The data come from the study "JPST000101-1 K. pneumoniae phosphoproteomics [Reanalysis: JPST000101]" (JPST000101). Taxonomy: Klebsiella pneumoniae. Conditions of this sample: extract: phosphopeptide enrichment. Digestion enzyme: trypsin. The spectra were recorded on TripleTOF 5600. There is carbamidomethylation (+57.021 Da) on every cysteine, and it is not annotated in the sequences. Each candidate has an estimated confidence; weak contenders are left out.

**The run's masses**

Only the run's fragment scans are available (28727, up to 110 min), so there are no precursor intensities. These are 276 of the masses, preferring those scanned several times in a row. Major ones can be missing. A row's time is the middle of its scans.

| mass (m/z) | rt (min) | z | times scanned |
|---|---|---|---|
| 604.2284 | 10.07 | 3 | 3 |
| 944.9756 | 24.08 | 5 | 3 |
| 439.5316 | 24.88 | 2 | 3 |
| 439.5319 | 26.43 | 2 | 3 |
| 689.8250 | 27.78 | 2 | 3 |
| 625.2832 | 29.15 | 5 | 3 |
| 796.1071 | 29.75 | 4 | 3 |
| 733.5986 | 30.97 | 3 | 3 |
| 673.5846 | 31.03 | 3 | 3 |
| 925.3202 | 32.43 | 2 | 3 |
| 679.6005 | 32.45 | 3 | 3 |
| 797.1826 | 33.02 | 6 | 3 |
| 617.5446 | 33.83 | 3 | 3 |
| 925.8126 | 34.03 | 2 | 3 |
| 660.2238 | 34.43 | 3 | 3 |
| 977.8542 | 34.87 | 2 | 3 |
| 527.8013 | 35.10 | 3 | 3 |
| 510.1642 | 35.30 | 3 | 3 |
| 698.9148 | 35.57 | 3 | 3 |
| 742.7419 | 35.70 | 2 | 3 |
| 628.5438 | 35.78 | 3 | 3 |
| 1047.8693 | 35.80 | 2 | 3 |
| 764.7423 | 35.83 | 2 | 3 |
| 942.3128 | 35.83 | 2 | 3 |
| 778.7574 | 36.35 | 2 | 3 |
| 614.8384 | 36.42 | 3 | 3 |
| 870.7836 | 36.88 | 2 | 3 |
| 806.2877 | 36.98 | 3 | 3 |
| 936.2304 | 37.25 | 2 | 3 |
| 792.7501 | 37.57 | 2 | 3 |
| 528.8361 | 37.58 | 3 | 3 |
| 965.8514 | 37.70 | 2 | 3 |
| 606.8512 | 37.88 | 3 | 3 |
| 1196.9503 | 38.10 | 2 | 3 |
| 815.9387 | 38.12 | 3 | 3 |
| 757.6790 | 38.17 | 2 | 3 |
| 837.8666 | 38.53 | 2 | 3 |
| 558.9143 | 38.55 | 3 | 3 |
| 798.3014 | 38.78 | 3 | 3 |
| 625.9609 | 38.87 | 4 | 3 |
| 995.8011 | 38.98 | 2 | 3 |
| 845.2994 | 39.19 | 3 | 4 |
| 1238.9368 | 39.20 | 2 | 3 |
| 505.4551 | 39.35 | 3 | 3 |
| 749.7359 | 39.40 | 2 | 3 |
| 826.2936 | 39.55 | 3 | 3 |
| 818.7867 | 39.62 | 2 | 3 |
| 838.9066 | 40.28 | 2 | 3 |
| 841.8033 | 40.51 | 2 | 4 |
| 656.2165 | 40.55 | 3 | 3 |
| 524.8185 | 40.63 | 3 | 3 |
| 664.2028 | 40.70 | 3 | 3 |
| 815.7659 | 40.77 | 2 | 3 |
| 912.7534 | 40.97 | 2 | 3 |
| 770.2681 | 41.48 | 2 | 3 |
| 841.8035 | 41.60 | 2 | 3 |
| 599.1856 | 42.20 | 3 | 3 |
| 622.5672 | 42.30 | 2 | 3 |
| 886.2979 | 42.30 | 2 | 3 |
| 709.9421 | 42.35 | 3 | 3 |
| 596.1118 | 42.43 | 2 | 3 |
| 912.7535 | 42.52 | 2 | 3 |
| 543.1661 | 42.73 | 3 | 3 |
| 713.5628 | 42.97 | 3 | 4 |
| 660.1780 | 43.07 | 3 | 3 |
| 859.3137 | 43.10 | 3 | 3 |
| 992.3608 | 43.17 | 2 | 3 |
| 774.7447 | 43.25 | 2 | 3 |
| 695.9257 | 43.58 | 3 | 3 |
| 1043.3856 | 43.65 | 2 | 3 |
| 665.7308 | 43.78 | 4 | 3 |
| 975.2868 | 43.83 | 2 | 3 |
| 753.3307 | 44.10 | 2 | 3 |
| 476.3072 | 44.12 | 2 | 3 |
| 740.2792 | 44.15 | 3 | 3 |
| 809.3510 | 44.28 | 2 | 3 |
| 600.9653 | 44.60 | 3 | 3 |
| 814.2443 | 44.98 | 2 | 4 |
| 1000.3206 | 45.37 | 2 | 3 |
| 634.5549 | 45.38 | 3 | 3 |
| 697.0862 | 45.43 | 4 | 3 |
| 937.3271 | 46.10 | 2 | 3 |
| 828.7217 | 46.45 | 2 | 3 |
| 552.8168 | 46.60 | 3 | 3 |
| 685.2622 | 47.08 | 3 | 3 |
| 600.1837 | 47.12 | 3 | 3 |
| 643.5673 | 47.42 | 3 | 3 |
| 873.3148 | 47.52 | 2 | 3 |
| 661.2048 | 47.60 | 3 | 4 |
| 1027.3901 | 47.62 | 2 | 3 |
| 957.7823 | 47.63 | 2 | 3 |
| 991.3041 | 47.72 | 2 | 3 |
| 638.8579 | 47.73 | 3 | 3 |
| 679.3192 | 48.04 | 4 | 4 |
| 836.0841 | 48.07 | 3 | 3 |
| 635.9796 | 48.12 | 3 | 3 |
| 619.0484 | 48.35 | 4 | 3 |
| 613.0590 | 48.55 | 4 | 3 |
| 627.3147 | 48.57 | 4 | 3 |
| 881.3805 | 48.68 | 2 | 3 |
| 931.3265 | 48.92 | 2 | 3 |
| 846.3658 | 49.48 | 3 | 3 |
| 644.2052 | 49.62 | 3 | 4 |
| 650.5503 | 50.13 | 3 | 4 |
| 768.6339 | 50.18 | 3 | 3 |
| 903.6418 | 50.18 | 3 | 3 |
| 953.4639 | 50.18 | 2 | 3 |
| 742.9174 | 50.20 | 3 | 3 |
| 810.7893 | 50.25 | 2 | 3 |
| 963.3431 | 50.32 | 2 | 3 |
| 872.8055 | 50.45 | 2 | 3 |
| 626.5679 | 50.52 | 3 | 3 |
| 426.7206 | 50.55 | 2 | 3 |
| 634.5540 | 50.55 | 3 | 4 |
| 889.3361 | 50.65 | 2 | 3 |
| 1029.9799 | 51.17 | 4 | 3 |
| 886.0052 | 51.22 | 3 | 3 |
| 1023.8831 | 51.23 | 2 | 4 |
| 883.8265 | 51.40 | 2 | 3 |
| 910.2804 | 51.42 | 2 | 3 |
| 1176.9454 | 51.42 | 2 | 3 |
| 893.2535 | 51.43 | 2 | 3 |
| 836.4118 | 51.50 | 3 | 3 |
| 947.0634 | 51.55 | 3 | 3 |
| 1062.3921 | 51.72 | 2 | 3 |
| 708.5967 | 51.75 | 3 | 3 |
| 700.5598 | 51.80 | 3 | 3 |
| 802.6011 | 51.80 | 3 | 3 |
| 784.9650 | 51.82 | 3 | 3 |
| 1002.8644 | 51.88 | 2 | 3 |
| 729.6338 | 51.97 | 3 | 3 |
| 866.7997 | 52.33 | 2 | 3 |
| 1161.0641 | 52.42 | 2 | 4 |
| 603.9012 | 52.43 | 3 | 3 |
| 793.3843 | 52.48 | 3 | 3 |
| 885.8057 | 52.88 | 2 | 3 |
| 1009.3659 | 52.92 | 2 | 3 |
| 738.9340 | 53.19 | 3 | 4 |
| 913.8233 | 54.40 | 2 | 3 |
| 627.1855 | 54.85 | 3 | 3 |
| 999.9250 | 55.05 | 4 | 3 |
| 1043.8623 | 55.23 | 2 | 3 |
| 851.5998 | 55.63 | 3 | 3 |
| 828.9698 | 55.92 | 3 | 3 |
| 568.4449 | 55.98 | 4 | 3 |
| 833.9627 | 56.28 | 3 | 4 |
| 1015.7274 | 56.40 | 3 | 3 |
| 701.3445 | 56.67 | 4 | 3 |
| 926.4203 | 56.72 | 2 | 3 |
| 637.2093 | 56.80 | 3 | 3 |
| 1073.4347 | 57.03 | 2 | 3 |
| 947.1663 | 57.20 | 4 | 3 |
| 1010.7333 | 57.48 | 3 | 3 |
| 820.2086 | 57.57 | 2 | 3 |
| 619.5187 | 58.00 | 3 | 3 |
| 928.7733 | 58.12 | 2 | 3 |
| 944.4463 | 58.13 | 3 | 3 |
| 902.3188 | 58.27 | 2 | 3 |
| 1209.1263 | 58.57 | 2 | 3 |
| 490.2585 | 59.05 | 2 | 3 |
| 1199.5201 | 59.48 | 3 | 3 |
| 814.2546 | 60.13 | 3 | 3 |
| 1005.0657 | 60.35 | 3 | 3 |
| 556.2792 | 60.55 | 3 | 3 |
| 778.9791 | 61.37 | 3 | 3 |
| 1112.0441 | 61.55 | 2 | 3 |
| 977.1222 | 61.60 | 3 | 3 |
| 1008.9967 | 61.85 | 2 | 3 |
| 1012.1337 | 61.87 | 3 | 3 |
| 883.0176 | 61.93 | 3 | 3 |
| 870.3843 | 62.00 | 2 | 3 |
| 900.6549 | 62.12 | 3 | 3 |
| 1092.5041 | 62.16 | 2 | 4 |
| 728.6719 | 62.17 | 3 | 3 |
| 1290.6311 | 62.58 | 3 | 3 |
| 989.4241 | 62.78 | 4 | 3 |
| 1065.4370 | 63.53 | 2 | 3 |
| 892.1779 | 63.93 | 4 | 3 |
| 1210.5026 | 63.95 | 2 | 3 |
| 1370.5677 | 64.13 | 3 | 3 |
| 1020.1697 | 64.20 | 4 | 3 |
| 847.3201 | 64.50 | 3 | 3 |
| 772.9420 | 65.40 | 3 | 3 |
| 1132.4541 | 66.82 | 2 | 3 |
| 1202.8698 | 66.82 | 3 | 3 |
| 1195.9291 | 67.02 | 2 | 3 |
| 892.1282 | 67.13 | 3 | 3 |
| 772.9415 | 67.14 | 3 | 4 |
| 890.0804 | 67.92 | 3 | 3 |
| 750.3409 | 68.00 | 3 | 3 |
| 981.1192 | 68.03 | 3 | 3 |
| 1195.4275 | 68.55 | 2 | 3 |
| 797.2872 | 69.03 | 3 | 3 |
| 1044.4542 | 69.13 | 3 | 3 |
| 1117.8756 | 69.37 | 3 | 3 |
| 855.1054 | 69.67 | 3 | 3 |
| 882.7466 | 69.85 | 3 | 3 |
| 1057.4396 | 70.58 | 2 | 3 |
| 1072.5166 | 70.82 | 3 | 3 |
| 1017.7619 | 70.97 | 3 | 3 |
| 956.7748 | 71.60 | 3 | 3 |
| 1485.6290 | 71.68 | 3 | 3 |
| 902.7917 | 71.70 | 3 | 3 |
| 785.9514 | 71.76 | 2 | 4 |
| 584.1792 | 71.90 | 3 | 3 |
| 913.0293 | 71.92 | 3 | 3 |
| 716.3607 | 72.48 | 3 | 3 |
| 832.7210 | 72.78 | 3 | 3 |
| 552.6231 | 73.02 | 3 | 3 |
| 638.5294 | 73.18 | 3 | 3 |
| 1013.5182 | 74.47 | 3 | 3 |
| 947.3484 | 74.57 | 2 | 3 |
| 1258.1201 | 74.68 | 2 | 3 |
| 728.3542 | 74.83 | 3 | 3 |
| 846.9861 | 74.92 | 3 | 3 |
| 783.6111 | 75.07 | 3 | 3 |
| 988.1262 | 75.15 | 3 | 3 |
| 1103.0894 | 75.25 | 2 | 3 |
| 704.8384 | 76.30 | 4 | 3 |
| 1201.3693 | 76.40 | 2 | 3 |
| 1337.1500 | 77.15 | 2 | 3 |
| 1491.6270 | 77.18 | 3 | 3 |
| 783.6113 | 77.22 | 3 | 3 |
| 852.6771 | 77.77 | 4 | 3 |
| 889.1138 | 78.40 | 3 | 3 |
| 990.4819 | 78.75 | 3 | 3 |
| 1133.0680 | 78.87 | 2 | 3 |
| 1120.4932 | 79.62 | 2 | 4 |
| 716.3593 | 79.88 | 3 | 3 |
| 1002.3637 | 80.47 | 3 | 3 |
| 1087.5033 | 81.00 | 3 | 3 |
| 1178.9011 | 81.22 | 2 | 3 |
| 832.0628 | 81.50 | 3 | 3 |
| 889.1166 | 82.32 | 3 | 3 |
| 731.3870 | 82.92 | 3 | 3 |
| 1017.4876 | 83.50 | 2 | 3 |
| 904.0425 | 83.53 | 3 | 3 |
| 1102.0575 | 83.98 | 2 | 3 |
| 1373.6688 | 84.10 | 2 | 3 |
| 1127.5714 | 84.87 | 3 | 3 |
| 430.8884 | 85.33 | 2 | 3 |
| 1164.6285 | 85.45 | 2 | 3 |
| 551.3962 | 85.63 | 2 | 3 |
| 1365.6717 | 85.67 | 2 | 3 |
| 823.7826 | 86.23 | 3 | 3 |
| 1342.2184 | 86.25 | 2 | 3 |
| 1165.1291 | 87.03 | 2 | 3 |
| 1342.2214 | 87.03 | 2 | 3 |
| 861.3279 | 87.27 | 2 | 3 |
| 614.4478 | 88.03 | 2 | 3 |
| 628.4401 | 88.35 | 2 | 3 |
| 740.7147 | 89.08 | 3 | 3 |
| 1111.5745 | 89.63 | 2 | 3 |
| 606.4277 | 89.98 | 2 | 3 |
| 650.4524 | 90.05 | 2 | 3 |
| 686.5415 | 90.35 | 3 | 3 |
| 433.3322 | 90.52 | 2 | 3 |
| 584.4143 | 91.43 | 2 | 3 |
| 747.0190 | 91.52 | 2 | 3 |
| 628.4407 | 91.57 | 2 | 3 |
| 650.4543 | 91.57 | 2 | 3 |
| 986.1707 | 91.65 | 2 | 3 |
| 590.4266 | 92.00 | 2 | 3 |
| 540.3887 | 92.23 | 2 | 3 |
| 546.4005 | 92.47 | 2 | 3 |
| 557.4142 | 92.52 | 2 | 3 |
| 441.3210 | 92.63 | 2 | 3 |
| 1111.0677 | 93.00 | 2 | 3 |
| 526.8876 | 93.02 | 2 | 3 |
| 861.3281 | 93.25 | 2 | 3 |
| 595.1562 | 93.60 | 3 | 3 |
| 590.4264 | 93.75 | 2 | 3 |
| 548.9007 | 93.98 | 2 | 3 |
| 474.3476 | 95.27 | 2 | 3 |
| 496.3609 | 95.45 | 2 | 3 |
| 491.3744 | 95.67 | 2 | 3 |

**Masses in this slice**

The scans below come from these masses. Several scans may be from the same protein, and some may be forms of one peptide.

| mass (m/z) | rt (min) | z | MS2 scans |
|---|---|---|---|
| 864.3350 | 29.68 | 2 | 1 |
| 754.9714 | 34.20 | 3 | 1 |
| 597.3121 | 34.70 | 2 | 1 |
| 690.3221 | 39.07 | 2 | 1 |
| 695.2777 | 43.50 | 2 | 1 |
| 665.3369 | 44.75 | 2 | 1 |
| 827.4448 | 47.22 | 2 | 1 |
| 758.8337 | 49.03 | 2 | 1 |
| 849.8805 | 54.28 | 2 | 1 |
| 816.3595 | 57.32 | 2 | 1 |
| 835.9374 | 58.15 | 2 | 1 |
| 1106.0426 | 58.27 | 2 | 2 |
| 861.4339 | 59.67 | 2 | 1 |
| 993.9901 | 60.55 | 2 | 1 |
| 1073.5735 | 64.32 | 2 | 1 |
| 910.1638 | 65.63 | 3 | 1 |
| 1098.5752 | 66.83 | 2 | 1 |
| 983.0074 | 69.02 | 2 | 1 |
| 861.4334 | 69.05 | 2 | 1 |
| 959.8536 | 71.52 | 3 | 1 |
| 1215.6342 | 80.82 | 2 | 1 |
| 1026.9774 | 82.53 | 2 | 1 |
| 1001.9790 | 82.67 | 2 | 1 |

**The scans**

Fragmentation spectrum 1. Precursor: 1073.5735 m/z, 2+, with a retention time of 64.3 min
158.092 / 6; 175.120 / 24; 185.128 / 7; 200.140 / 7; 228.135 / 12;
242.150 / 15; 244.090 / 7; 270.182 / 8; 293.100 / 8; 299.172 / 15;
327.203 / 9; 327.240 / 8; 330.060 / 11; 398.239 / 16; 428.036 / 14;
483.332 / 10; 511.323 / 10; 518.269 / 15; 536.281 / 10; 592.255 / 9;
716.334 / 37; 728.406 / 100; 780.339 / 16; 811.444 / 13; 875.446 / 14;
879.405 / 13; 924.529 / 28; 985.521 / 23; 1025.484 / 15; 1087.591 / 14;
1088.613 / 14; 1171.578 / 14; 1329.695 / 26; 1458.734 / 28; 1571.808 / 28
Peak annotations: 158.09 is y1-NH3, 175.12 is y1, 185.13 is b2, 228.14 is internal-GIG, 242.15 is b3, 270.18 is internal-IGV, 299.17 is internal-AGIG, 327.20 is internal-GIGV, 483.33 is a6, 511.32 is b6, 518.27 is y4, 728.41 is y6, 811.44 is y7-CH4SO, 875.45 is y7, 924.53 is y8-CH4SO, 1087.59 is y9-CH4SO, 1329.70 is y11-CH4SO, 1458.73 is y12-CH4SO
Suggested sequence: LAGIGVIENQYLM[+15.9949]PLNQTR
Reliability: probable, 90%

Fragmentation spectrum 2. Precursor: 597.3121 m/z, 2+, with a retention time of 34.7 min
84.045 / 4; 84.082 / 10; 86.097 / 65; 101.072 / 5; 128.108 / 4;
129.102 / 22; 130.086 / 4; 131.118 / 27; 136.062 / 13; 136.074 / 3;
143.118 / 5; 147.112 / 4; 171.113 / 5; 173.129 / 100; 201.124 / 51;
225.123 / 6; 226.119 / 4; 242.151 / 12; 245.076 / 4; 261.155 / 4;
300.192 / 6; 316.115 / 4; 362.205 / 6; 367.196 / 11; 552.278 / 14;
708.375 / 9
Peak annotations: 84.05 is imm. Q-NH3, 84.08 is imm. K-NH3, 101.07 is imm. Q, 129.10 is y1-H2O, 130.09 is y1-NH3, 136.07 is imm. Y, 143.12 is internal-VA-CO, 147.11 is y1, 171.11 is internal-VA, 173.13 is a2, 201.12 is b2, 300.19 is b3, 367.20 is y3, 552.28 is y5, 708.38 is y7
Suggested sequence: TVVADGVGQGYK
Reliability: confident, 99%

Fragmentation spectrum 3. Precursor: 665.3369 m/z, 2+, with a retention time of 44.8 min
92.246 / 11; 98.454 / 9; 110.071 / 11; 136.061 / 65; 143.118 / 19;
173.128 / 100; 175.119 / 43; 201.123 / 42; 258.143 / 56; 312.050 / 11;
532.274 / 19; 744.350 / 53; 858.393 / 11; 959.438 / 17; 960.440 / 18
Peak annotations: 173.13 is a2, 175.12 is y1, 201.12 is b2, 258.14 is b3, 532.27 is y4, 744.35 is y6, 858.39 is y7, 959.44 is y8, 960.44 is y8 M+1
Suggested sequence: SLGITNPDEIDR
Reliability: confident, 99%

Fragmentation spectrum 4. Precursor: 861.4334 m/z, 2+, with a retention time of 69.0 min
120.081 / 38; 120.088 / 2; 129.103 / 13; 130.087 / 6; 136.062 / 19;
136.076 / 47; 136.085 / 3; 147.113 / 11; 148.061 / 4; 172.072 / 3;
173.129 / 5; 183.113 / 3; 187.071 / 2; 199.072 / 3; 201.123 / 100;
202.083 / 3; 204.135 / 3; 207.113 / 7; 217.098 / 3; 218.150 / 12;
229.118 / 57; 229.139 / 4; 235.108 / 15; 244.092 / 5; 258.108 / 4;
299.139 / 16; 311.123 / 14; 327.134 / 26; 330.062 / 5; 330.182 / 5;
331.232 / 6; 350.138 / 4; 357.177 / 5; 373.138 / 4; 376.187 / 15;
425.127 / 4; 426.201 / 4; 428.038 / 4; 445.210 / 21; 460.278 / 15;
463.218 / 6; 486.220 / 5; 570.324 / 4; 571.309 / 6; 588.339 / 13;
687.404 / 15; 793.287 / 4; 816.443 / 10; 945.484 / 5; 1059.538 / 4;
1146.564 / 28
Peak annotations: 120.08 is imm. F, 129.10 is y1-H2O, 130.09 is y1-NH3, 147.11 is y1, 201.12 is a2, 202.08 is internal-SN, 207.11 is internal-FS-CO, 217.10 is internal-FS-H2O, 218.15 is y2, 229.12 is b2, 235.11 is internal-FS, 244.09 is internal-NE, 258.11 is internal-QE, 331.23 is y3, 357.18 is internal-EVQ, 373.14 is internal-NEE, 376.19 is b3, 445.21 is b4-H2O, 460.28 is y4, 463.22 is b4, 486.22 is internal-EEVQ, 570.32 is y5-H2O, 571.31 is y5-NH3, 588.34 is y5, 687.40 is y6, 816.44 is y7, 945.48 is y8, 1059.54 is y9, 1146.56 is y10
Suggested sequence: DIFSLSNEEVQELAK
Reliability: confident, 99%

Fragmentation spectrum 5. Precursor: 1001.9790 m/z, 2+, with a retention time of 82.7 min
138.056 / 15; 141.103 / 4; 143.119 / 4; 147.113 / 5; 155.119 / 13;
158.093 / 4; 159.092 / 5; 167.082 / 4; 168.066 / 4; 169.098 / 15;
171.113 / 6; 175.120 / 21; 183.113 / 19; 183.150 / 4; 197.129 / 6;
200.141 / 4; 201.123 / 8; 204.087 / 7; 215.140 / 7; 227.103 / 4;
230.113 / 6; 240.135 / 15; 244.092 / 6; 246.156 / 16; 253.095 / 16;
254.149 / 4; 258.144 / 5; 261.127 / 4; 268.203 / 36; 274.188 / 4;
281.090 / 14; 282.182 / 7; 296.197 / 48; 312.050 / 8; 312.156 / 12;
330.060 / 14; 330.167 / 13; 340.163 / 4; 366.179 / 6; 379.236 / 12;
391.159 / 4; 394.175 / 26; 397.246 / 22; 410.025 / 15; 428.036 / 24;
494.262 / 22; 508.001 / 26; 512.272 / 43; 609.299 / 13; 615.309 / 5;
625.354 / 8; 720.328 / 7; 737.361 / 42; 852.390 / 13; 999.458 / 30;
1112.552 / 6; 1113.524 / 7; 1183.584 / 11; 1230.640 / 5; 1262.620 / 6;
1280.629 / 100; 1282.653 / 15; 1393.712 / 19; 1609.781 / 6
Peak annotations: 141.10 is internal-PA-CO, 158.09 is y1-NH3, 169.10 is internal-PA, 175.12 is y1, 183.11 is b2-H3PO4, 197.13 is internal-IT-H2O, 215.14 is internal-IT, 244.09 is internal-DQ, 246.16 is y2, 253.10 is a2, 281.09 is b2, 282.18 is internal-LPA, 296.20 is b3-H3PO4, 312.16 is internal-ITD-H2O, 330.17 is internal-ITD, 366.18 is a3, 391.16 is internal-FDQ, 394.18 is b3, 397.25 is b4-H3PO4, 512.27 is b5-H3PO4, 609.30 is y5, 625.35 is b6-H3PO4, 720.33 is y6-NH3, 737.36 is y6, 852.39 is y7, 999.46 is y8, 1112.55 is y9, 1183.58 is y10, 1262.62 is y11-H2O, 1280.63 is y11, 1393.71 is y12, 1609.78 is y14
Suggested sequence: S[+79.9663]LITDLPAIFDQFSEAR
Reliability: confident, 99%

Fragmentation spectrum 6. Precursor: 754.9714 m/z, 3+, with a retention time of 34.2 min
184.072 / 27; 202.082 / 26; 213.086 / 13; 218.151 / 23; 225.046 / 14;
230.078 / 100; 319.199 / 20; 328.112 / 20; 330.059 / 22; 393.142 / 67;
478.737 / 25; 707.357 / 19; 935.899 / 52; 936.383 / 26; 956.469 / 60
Peak annotations: 202.08 is a2, 213.09 is internal-PD, 218.15 is y2, 230.08 is b2, 319.20 is y3, 328.11 is internal-PDD, 393.14 is b3, 478.74 is y8++, 935.90 is y15++, 956.47 is y8
Suggested sequence: NDYPDDY[+79.9663]SEKHEEELTAK
Reliability: possible, 55%
Could also be: NDYPDDYS[+79.9663]EKHEEELTAK (unlikely, 30%)
The fragments leave the site open.

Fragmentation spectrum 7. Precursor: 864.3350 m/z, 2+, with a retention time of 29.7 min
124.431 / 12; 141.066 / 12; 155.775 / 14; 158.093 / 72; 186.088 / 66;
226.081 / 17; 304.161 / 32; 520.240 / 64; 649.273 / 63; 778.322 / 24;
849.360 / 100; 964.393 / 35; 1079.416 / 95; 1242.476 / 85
Peak annotations: 158.09 is a2, 186.09 is b2, 226.08 is b3-NH3, 304.16 is y2, 520.24 is y4, 649.27 is y5, 778.32 is y6, 849.36 is y7, 964.39 is y8, 1079.42 is y9, 1242.48 is y10
Suggested sequence: NAGNEYDDAEESERE
Reliability: confident, 99%

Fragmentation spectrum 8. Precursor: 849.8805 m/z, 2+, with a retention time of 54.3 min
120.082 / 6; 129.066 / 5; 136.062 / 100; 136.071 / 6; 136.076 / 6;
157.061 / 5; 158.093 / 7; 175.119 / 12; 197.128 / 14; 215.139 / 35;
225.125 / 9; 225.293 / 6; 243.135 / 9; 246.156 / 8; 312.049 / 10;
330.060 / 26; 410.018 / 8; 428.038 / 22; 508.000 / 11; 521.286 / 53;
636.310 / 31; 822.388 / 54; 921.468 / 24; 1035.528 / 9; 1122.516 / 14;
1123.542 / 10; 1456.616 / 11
Peak annotations: 120.08 is imm. F, 158.09 is y1-NH3, 175.12 is y1, 215.14 is a2, 225.13 is b2-H2O, 243.14 is b2, 246.16 is y2, 521.29 is y4, 636.31 is y5, 822.39 is y6, 921.47 is y7, 1122.52 is y9, 1456.62 is y12
Suggested sequence: EISSCSNVWDFQAR
Reliability: confident, 99%

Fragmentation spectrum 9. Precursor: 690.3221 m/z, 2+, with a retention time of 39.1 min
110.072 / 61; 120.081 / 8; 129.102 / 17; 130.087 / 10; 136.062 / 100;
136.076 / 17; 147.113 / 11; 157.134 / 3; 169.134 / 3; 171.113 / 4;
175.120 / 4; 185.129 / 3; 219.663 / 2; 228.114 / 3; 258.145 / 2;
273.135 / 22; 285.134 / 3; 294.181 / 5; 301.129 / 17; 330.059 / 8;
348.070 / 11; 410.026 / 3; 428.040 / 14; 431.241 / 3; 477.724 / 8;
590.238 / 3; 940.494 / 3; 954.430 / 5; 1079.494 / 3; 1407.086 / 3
Peak annotations: 110.07 is imm. H, 120.08 is imm. F, 129.10 is y1-H2O, 130.09 is y1-NH3, 136.08 is imm. Y, 147.11 is y1, 273.14 is a2, 285.13 is internal-HF, 294.18 is y2, 301.13 is b2, 431.24 is y3
Suggested sequence: HYDIYAGEHFK
Reliability: probable, 90%

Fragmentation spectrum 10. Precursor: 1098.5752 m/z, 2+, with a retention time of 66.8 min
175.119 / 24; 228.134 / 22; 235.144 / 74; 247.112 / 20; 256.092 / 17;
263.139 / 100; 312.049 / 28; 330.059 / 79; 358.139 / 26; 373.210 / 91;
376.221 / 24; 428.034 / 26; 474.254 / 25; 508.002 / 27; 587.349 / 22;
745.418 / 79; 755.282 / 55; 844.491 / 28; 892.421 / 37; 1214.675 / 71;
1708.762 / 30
Peak annotations: 235.14 is a2, 263.14 is b2, 373.21 is y3, 376.22 is b3, 474.25 is y4
Suggested sequence: YVIINASIALSEDYVATPEK
Reliability: possible, 60%
Could also be: other (possible, 40%)

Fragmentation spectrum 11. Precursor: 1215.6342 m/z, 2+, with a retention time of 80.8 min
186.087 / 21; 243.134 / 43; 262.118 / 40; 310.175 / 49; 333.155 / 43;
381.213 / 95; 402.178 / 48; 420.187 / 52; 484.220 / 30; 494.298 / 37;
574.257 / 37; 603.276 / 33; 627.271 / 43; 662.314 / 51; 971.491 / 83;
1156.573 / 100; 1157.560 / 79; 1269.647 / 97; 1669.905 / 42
Peak annotations: 186.09 is internal-NA, 243.13 is b2, 262.12 is internal-FN, 310.18 is y2, 333.16 is internal-FNA, 381.21 is y3, 420.19 is internal-SFNA, 494.30 is y4, 662.31 is b6, 971.49 is y8, 1156.57 is y10, 1269.65 is y11
Suggested sequence: LESFNAVSSLILGQSENFIAYK
Reliability: probable, 90%

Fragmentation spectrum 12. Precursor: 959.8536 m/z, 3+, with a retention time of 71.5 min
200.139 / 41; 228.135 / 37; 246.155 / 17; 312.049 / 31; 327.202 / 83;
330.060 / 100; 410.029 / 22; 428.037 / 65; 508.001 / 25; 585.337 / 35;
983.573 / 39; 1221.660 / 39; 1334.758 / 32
Peak annotations: 200.14 is a2, 228.14 is b2, 246.16 is y2, 327.20 is b3, 983.57 is y10, 1221.66 is y12, 1334.76 is y13
Suggested sequence: NLVLDIDYNDAVVVIHTSPGAAQLIAR
Reliability: possible, 60%
Could also be: other (possible, 40%)

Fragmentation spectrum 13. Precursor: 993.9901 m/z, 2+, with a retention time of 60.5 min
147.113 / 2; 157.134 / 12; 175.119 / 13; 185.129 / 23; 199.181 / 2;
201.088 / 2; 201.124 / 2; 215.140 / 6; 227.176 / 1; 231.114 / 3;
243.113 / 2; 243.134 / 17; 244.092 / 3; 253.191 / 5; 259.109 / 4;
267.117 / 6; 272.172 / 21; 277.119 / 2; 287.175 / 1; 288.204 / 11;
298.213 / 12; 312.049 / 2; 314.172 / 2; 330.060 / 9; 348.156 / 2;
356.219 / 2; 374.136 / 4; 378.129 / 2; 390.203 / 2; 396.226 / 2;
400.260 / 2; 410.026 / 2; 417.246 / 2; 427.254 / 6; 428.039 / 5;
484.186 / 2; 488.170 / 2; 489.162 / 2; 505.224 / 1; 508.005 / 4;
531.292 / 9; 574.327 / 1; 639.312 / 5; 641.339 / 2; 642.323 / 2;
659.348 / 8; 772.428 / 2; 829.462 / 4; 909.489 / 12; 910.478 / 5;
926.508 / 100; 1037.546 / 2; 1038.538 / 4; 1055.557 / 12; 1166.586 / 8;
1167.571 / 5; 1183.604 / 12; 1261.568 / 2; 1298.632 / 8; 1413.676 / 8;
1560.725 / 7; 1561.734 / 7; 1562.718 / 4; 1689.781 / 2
Peak annotations: 157.13 is a2, 175.12 is y1, 185.13 is b2, 199.18 is internal-LL-CO, 215.14 is internal-LE-CO, 227.18 is internal-LL, 243.13 is internal-LE, 244.09 is internal-DQ, 259.11 is internal-EF-H2O, 277.12 is internal-EF, 288.20 is y2, 298.21 is b3, 356.22 is internal-LLE, 378.13 is internal-FDD, 390.20 is internal-LEF, 396.23 is internal-PGLQ, 417.25 is y3, 427.25 is b4, 531.29 is y4, 574.33 is b5, 639.31 is internal-PGLQNE, 641.34 is y5-H2O, 642.32 is y5-NH3, 659.35 is y5, 772.43 is y6, 829.46 is y7, 909.49 is y8-NH3, 926.51 is y8, 1037.55 is y9-H2O, 1038.54 is y9-NH3, 1055.56 is y9, 1166.59 is y10-NH3, 1183.60 is y10, 1298.63 is y11, 1413.68 is y12, 1560.73 is y13, 1561.73 is y13 M+1, 1689.78 is y14
Suggested sequence: ALLEFDDQEPGLQNEIR
Reliability: confident, 99%

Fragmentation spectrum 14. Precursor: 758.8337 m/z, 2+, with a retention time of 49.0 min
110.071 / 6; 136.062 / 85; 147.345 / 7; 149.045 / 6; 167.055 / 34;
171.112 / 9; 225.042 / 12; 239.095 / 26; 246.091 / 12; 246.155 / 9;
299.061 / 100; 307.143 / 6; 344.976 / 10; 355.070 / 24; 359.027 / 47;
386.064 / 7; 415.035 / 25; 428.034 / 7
Peak annotations: 171.11 is b2, 307.14 is y2
Suggested sequence: VALCTGDMGFSACK
Reliability: possible, 60%
Could also be: other (possible, 40%)

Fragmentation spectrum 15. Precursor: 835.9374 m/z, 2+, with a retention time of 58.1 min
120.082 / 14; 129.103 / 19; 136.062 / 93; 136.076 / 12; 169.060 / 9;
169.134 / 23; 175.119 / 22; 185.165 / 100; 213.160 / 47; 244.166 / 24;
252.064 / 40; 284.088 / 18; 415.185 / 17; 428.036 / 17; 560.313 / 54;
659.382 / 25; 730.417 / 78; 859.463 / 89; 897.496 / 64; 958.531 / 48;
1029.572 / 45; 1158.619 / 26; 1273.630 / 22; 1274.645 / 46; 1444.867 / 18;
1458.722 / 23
Peak annotations: 175.12 is y1, 185.17 is a2, 213.16 is b2, 415.19 is internal-DEAV, 560.31 is y5, 659.38 is y6, 730.42 is y7, 859.46 is y8, 958.53 is y9, 1029.57 is y10, 1158.62 is y11, 1273.63 is y12, 1458.72 is y14
Suggested sequence: VIGQDEAVEAVSNAIR
Reliability: confident, 99%

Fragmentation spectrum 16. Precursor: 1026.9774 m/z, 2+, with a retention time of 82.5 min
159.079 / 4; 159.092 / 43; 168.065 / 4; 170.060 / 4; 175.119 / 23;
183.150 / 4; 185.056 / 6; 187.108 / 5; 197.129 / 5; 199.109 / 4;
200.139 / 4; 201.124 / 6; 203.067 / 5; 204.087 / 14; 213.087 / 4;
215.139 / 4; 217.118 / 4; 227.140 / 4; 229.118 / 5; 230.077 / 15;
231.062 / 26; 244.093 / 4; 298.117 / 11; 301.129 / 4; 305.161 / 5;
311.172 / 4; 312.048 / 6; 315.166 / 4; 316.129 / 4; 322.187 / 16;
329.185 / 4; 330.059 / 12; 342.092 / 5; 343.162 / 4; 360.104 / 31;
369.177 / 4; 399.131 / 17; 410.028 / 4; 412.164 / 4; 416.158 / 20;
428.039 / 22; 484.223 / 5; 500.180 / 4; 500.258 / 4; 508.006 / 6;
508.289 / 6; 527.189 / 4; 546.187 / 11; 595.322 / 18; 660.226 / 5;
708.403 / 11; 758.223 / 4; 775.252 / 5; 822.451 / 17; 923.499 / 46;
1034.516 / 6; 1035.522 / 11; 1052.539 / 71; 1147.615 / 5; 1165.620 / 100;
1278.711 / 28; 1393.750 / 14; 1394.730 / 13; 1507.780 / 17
Peak annotations: 159.09 is imm. W, 175.12 is y1, 187.11 is internal-SV, 201.12 is internal-LS, 203.07 is a2, 229.12 is internal-DI, 230.08 is internal-ND, 231.06 is b2, 298.12 is internal-EW-H2O, 301.13 is internal-WN, 305.16 is y2-NH3, 311.17 is internal-TNL-H2O, 315.17 is internal-NLS, 316.13 is internal-EW, 322.19 is y2, 329.19 is internal-TNL, 342.09 is b3-H2O, 343.16 is internal-NDI, 360.10 is b3, 416.16 is internal-WND, 508.29 is y4, 546.19 is b4, 595.32 is y5, 660.23 is b5, 708.40 is y6, 758.22 is b6-NH3, 775.25 is b6, 822.45 is y7, 923.50 is y8, 1034.52 is y9-H2O, 1035.52 is y9-NH3, 1052.54 is y9, 1147.62 is y10-H2O, 1165.62 is y10, 1278.71 is y11, 1393.75 is y12, 1507.78 is y13
Suggested sequence: DDEWNDIIETNLSSVFR
Reliability: confident, 99%

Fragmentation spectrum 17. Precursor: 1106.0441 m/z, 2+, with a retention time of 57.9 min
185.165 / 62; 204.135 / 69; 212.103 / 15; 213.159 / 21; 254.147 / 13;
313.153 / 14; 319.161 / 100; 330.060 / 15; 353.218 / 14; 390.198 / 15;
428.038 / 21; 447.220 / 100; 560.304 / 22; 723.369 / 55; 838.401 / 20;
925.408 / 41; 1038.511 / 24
Peak annotations: 185.17 is a2, 204.14 is y2, 213.16 is b2, 319.16 is y3, 353.22 is b4-H2O, 390.20 is y4, 447.22 is y5, 560.30 is y6, 723.37 is y7, 838.40 is y8, 1038.51 is y10
Suggested sequence: VIGTATSESGAQAISDYLGAN[+0.9840]GK
Reliability: probable, 90%

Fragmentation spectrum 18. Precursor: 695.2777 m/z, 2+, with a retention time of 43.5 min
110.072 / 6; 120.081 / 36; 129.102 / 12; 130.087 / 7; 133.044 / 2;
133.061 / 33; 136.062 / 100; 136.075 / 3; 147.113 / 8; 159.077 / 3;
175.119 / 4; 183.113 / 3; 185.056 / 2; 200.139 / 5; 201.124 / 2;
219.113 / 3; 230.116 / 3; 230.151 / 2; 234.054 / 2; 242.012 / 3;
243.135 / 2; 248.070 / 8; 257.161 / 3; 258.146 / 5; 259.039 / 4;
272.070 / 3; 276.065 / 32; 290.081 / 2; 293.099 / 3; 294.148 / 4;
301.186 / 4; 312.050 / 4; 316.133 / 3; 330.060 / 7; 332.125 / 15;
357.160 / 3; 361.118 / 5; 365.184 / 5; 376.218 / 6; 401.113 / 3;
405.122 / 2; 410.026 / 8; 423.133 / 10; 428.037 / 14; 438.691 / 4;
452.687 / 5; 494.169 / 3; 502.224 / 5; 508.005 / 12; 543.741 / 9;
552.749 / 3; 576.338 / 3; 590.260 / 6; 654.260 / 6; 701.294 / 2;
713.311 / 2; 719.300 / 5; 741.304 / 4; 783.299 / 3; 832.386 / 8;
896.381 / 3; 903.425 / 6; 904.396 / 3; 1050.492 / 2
Peak annotations: 120.08 is imm. F, 129.10 is y1-H2O, 130.09 is y1-NH3, 133.04 is imm. C(cam), 147.11 is y1, 230.15 is y2-CH4SO, 248.07 is a2, 276.07 is b2, 294.15 is y2, 301.19 is y3-CH4SO, 361.12 is internal-CEA, 365.18 is y3, 405.12 is b3-H2O, 423.13 is b3, 494.17 is b4, 590.26 is y5-CH4SO, 654.26 is y5, 719.30 is y6-CH4SO, 783.30 is y6, 832.39 is y7-CH4SO, 896.38 is y7, 903.43 is y8-CH4SO, 1050.49 is y9-CH4SO
Suggested sequence: DCFALECEAM[+15.9949]K
Reliability: confident, 99%

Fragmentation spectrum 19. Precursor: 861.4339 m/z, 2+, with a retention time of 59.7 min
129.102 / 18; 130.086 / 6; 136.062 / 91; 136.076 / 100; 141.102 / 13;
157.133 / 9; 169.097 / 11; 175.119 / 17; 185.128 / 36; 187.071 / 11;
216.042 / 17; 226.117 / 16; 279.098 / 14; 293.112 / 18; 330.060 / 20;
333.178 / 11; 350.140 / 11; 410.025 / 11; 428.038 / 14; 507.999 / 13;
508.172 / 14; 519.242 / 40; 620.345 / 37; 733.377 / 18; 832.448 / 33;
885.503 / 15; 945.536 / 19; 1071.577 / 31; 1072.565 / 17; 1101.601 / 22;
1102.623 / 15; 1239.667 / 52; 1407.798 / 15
Peak annotations: 129.10 is y1-H2O, 130.09 is y1-NH3, 136.08 is imm. Y, 279.10 is b2, 333.18 is y3, 508.17 is b4, 519.24 is y5, 733.38 is y7, 832.45 is y8, 945.54 is y9, 1101.60 is y11
Suggested sequence: YDDNIGVIVLTGEGEK
Reliability: confident, 99%

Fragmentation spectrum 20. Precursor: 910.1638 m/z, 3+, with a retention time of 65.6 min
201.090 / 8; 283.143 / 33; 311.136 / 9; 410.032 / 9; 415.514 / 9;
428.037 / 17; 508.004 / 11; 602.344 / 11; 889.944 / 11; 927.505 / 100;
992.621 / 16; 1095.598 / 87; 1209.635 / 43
Peak annotations: 201.09 is internal-EA, 283.14 is internal-NPA, 602.34 is y4, 927.51 is y7, 992.62 is b10, 1095.60 is y9, 1209.64 is y10
Suggested sequence: KPAAVILEAVQGEGGVNPAPVEWLQR
Reliability: possible, 60%
Could also be: other (possible, 40%)

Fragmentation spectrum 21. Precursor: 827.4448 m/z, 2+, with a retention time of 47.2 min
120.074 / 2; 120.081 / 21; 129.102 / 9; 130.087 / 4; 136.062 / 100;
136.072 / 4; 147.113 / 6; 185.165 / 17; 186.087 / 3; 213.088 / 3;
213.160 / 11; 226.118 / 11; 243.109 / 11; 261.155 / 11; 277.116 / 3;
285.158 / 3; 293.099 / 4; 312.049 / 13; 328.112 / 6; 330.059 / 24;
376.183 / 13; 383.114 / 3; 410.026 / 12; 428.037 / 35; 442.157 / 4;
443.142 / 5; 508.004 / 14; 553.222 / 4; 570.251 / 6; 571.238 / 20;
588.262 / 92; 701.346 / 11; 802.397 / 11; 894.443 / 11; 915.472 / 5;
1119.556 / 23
Peak annotations: 129.10 is y1-H2O, 130.09 is y1-NH3, 147.11 is y1, 185.17 is a2, 213.16 is b2, 261.16 is y2, 285.16 is internal-VGQ, 328.11 is internal-PDD, 376.18 is y3, 442.16 is internal-PDDN, 570.25 is y5-H2O, 571.24 is y5-NH3, 588.26 is y5, 701.35 is y6, 802.40 is y7, 915.47 is y8
Suggested sequence: LVGQNQVITIPDDNK
Reliability: confident, 99%

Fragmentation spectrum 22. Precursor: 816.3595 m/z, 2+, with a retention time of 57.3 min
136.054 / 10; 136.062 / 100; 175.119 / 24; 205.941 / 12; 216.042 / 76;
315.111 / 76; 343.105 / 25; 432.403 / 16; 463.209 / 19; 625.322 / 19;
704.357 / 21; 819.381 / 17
Peak annotations: 175.12 is y1, 216.04 is a1, 315.11 is a2, 343.11 is b2, 463.21 is y3, 704.36 is y5, 819.38 is y6
Suggested sequence: Y[+79.9663]VIDELDQICQR
Reliability: probable, 90%

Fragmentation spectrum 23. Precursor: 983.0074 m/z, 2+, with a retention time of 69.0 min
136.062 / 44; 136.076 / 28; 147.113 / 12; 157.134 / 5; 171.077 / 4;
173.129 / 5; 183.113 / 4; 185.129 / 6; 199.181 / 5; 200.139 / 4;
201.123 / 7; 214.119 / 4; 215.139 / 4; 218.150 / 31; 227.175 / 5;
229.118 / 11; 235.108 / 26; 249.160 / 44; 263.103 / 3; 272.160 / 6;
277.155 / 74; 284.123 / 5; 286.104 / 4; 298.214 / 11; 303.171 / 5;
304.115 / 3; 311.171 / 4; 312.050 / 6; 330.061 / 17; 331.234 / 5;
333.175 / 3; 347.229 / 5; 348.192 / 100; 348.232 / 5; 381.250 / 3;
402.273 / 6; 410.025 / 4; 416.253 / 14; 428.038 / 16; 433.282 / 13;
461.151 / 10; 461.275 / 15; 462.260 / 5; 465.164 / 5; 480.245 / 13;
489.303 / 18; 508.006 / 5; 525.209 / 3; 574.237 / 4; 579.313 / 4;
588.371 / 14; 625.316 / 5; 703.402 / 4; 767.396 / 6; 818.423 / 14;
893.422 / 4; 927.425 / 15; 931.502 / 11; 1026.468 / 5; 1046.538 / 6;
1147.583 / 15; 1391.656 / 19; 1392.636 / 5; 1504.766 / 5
Peak annotations: 136.08 is imm. Y, 147.11 is y1, 157.13 is internal-AL-CO, 185.13 is internal-AL, 199.18 is internal-LL-CO, 200.14 is y2-H2O, 201.12 is y2-NH3, 218.15 is y2, 227.18 is internal-LL, 229.12 is internal-LD, 235.11 is internal-YA, 249.16 is a2, 272.16 is internal-SAL, 277.16 is b2, 298.21 is internal-ALL, 331.23 is y3, 348.19 is b3, 402.27 is y4, 433.28 is a4, 461.15 is internal-DETD, 461.28 is b4, 489.30 is y5, 588.37 is y6, 703.40 is y7, 818.42 is b7, 931.50 is y9, 1046.54 is y10, 1147.58 is b10, 1391.66 is y13
Suggested sequence: IYALLDETDIDDVSALAK
Reliability: confident, 99%

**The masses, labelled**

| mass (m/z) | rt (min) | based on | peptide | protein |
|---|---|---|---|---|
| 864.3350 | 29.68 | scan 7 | NAGNEYDDAEESERE | yfcD |
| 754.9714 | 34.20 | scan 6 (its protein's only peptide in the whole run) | NDYPDDY[+79.9663]SEKHEEELTAK (site uncertain) | Glycerol-3-phosphate transporter (A0A422ZMG1) (rests on one peptide) |
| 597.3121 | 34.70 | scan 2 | TVVADGVGQGYK | KPN78578_01770 |
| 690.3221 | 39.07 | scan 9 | HYDIYAGEHFK | Conserved hypothetical signal peptide protein (A0A2X1Q645) |
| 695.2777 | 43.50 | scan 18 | DCFALECEAM[+15.9949]K | ppsA |
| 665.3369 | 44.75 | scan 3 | SLGITNPDEIDR | KPN78578_01770 |
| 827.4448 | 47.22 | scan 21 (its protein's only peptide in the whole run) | LVGQNQVITIPDDNK | ybiS (rests on one peptide) |
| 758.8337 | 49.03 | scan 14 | VALCTGDMGFSACK (uncertain) | serS, if the peptide is right |
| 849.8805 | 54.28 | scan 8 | EISSCSNVWDFQAR | serS |
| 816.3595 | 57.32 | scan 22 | Y[+79.9663]VIDELDQICQR | KPN78578_01770 |
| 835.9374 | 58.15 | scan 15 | VIGQDEAVEAVSNAIR | clpB |
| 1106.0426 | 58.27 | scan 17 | VIGTATSESGAQAISDYLGAN[+0.9840]GK | fabG |
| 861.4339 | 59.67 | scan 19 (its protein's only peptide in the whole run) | YDDNIGVIVLTGEGEK | menB (rests on one peptide) |
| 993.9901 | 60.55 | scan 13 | ALLEFDDQEPGLQNEIR | ppsA |
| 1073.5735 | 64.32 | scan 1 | LAGIGVIENQYLM[+15.9949]PLNQTR | YfdX family protein (A0A6B5N277) |
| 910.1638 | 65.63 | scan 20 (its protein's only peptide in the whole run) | KPAAVILEAVQGEGGVNPAPVEWLQR (uncertain) | Aspartate aminotransferase family protein (W9BPC3), if the peptide is right (rests on one peptide) |
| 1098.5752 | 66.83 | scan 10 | YVIINASIALSEDYVATPEK (uncertain) | YfdX family protein (A0A6B5N277), if the peptide is right |
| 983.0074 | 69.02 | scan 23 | IYALLDETDIDDVSALAK | ppsA |
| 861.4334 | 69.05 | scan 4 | DIFSLSNEEVQELAK | ppsA |
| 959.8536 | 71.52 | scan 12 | NLVLDIDYNDAVVVIHTSPGAAQLIAR (uncertain) | argR, if the peptide is right |
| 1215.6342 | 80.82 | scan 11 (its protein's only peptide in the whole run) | LESFNAVSSLILGQSENFIAYK | Nucleoside permease NupC (A0A332GXC6) (rests on one peptide) |
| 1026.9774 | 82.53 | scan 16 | DDEWNDIIETNLSSVFR | fabG |
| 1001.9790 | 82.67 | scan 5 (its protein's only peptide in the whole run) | S[+79.9663]LITDLPAIFDQFSEAR | 2-hydroxyglutaryl-CoA dehydratase subunit D (A0A2X3HI88) (rests on one peptide) |

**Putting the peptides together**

- Scans 2, 3 and 22: 3 peptides of UPF0325 protein KPN78578_01770 (KPN78578_01770, A6T4W7). These scans cover residues 7-18, 56-67 and 78-89 of its 128 residues.
- Scans 4, 13, 18 and 23: 4 peptides of Phosphoenolpyruvate synthase (ppsA, A0A2X3FE63). These scans cover residues 69-86, 290-304, 526-542 and 620-630 of its 792 residues.
- Scans 16 and 17: 2 peptides of 3-oxoacyl-[acyl-carrier-protein] reductase (fabG, A6T7F3). These scans cover residues 32-54 and 100-116 of its 244 residues.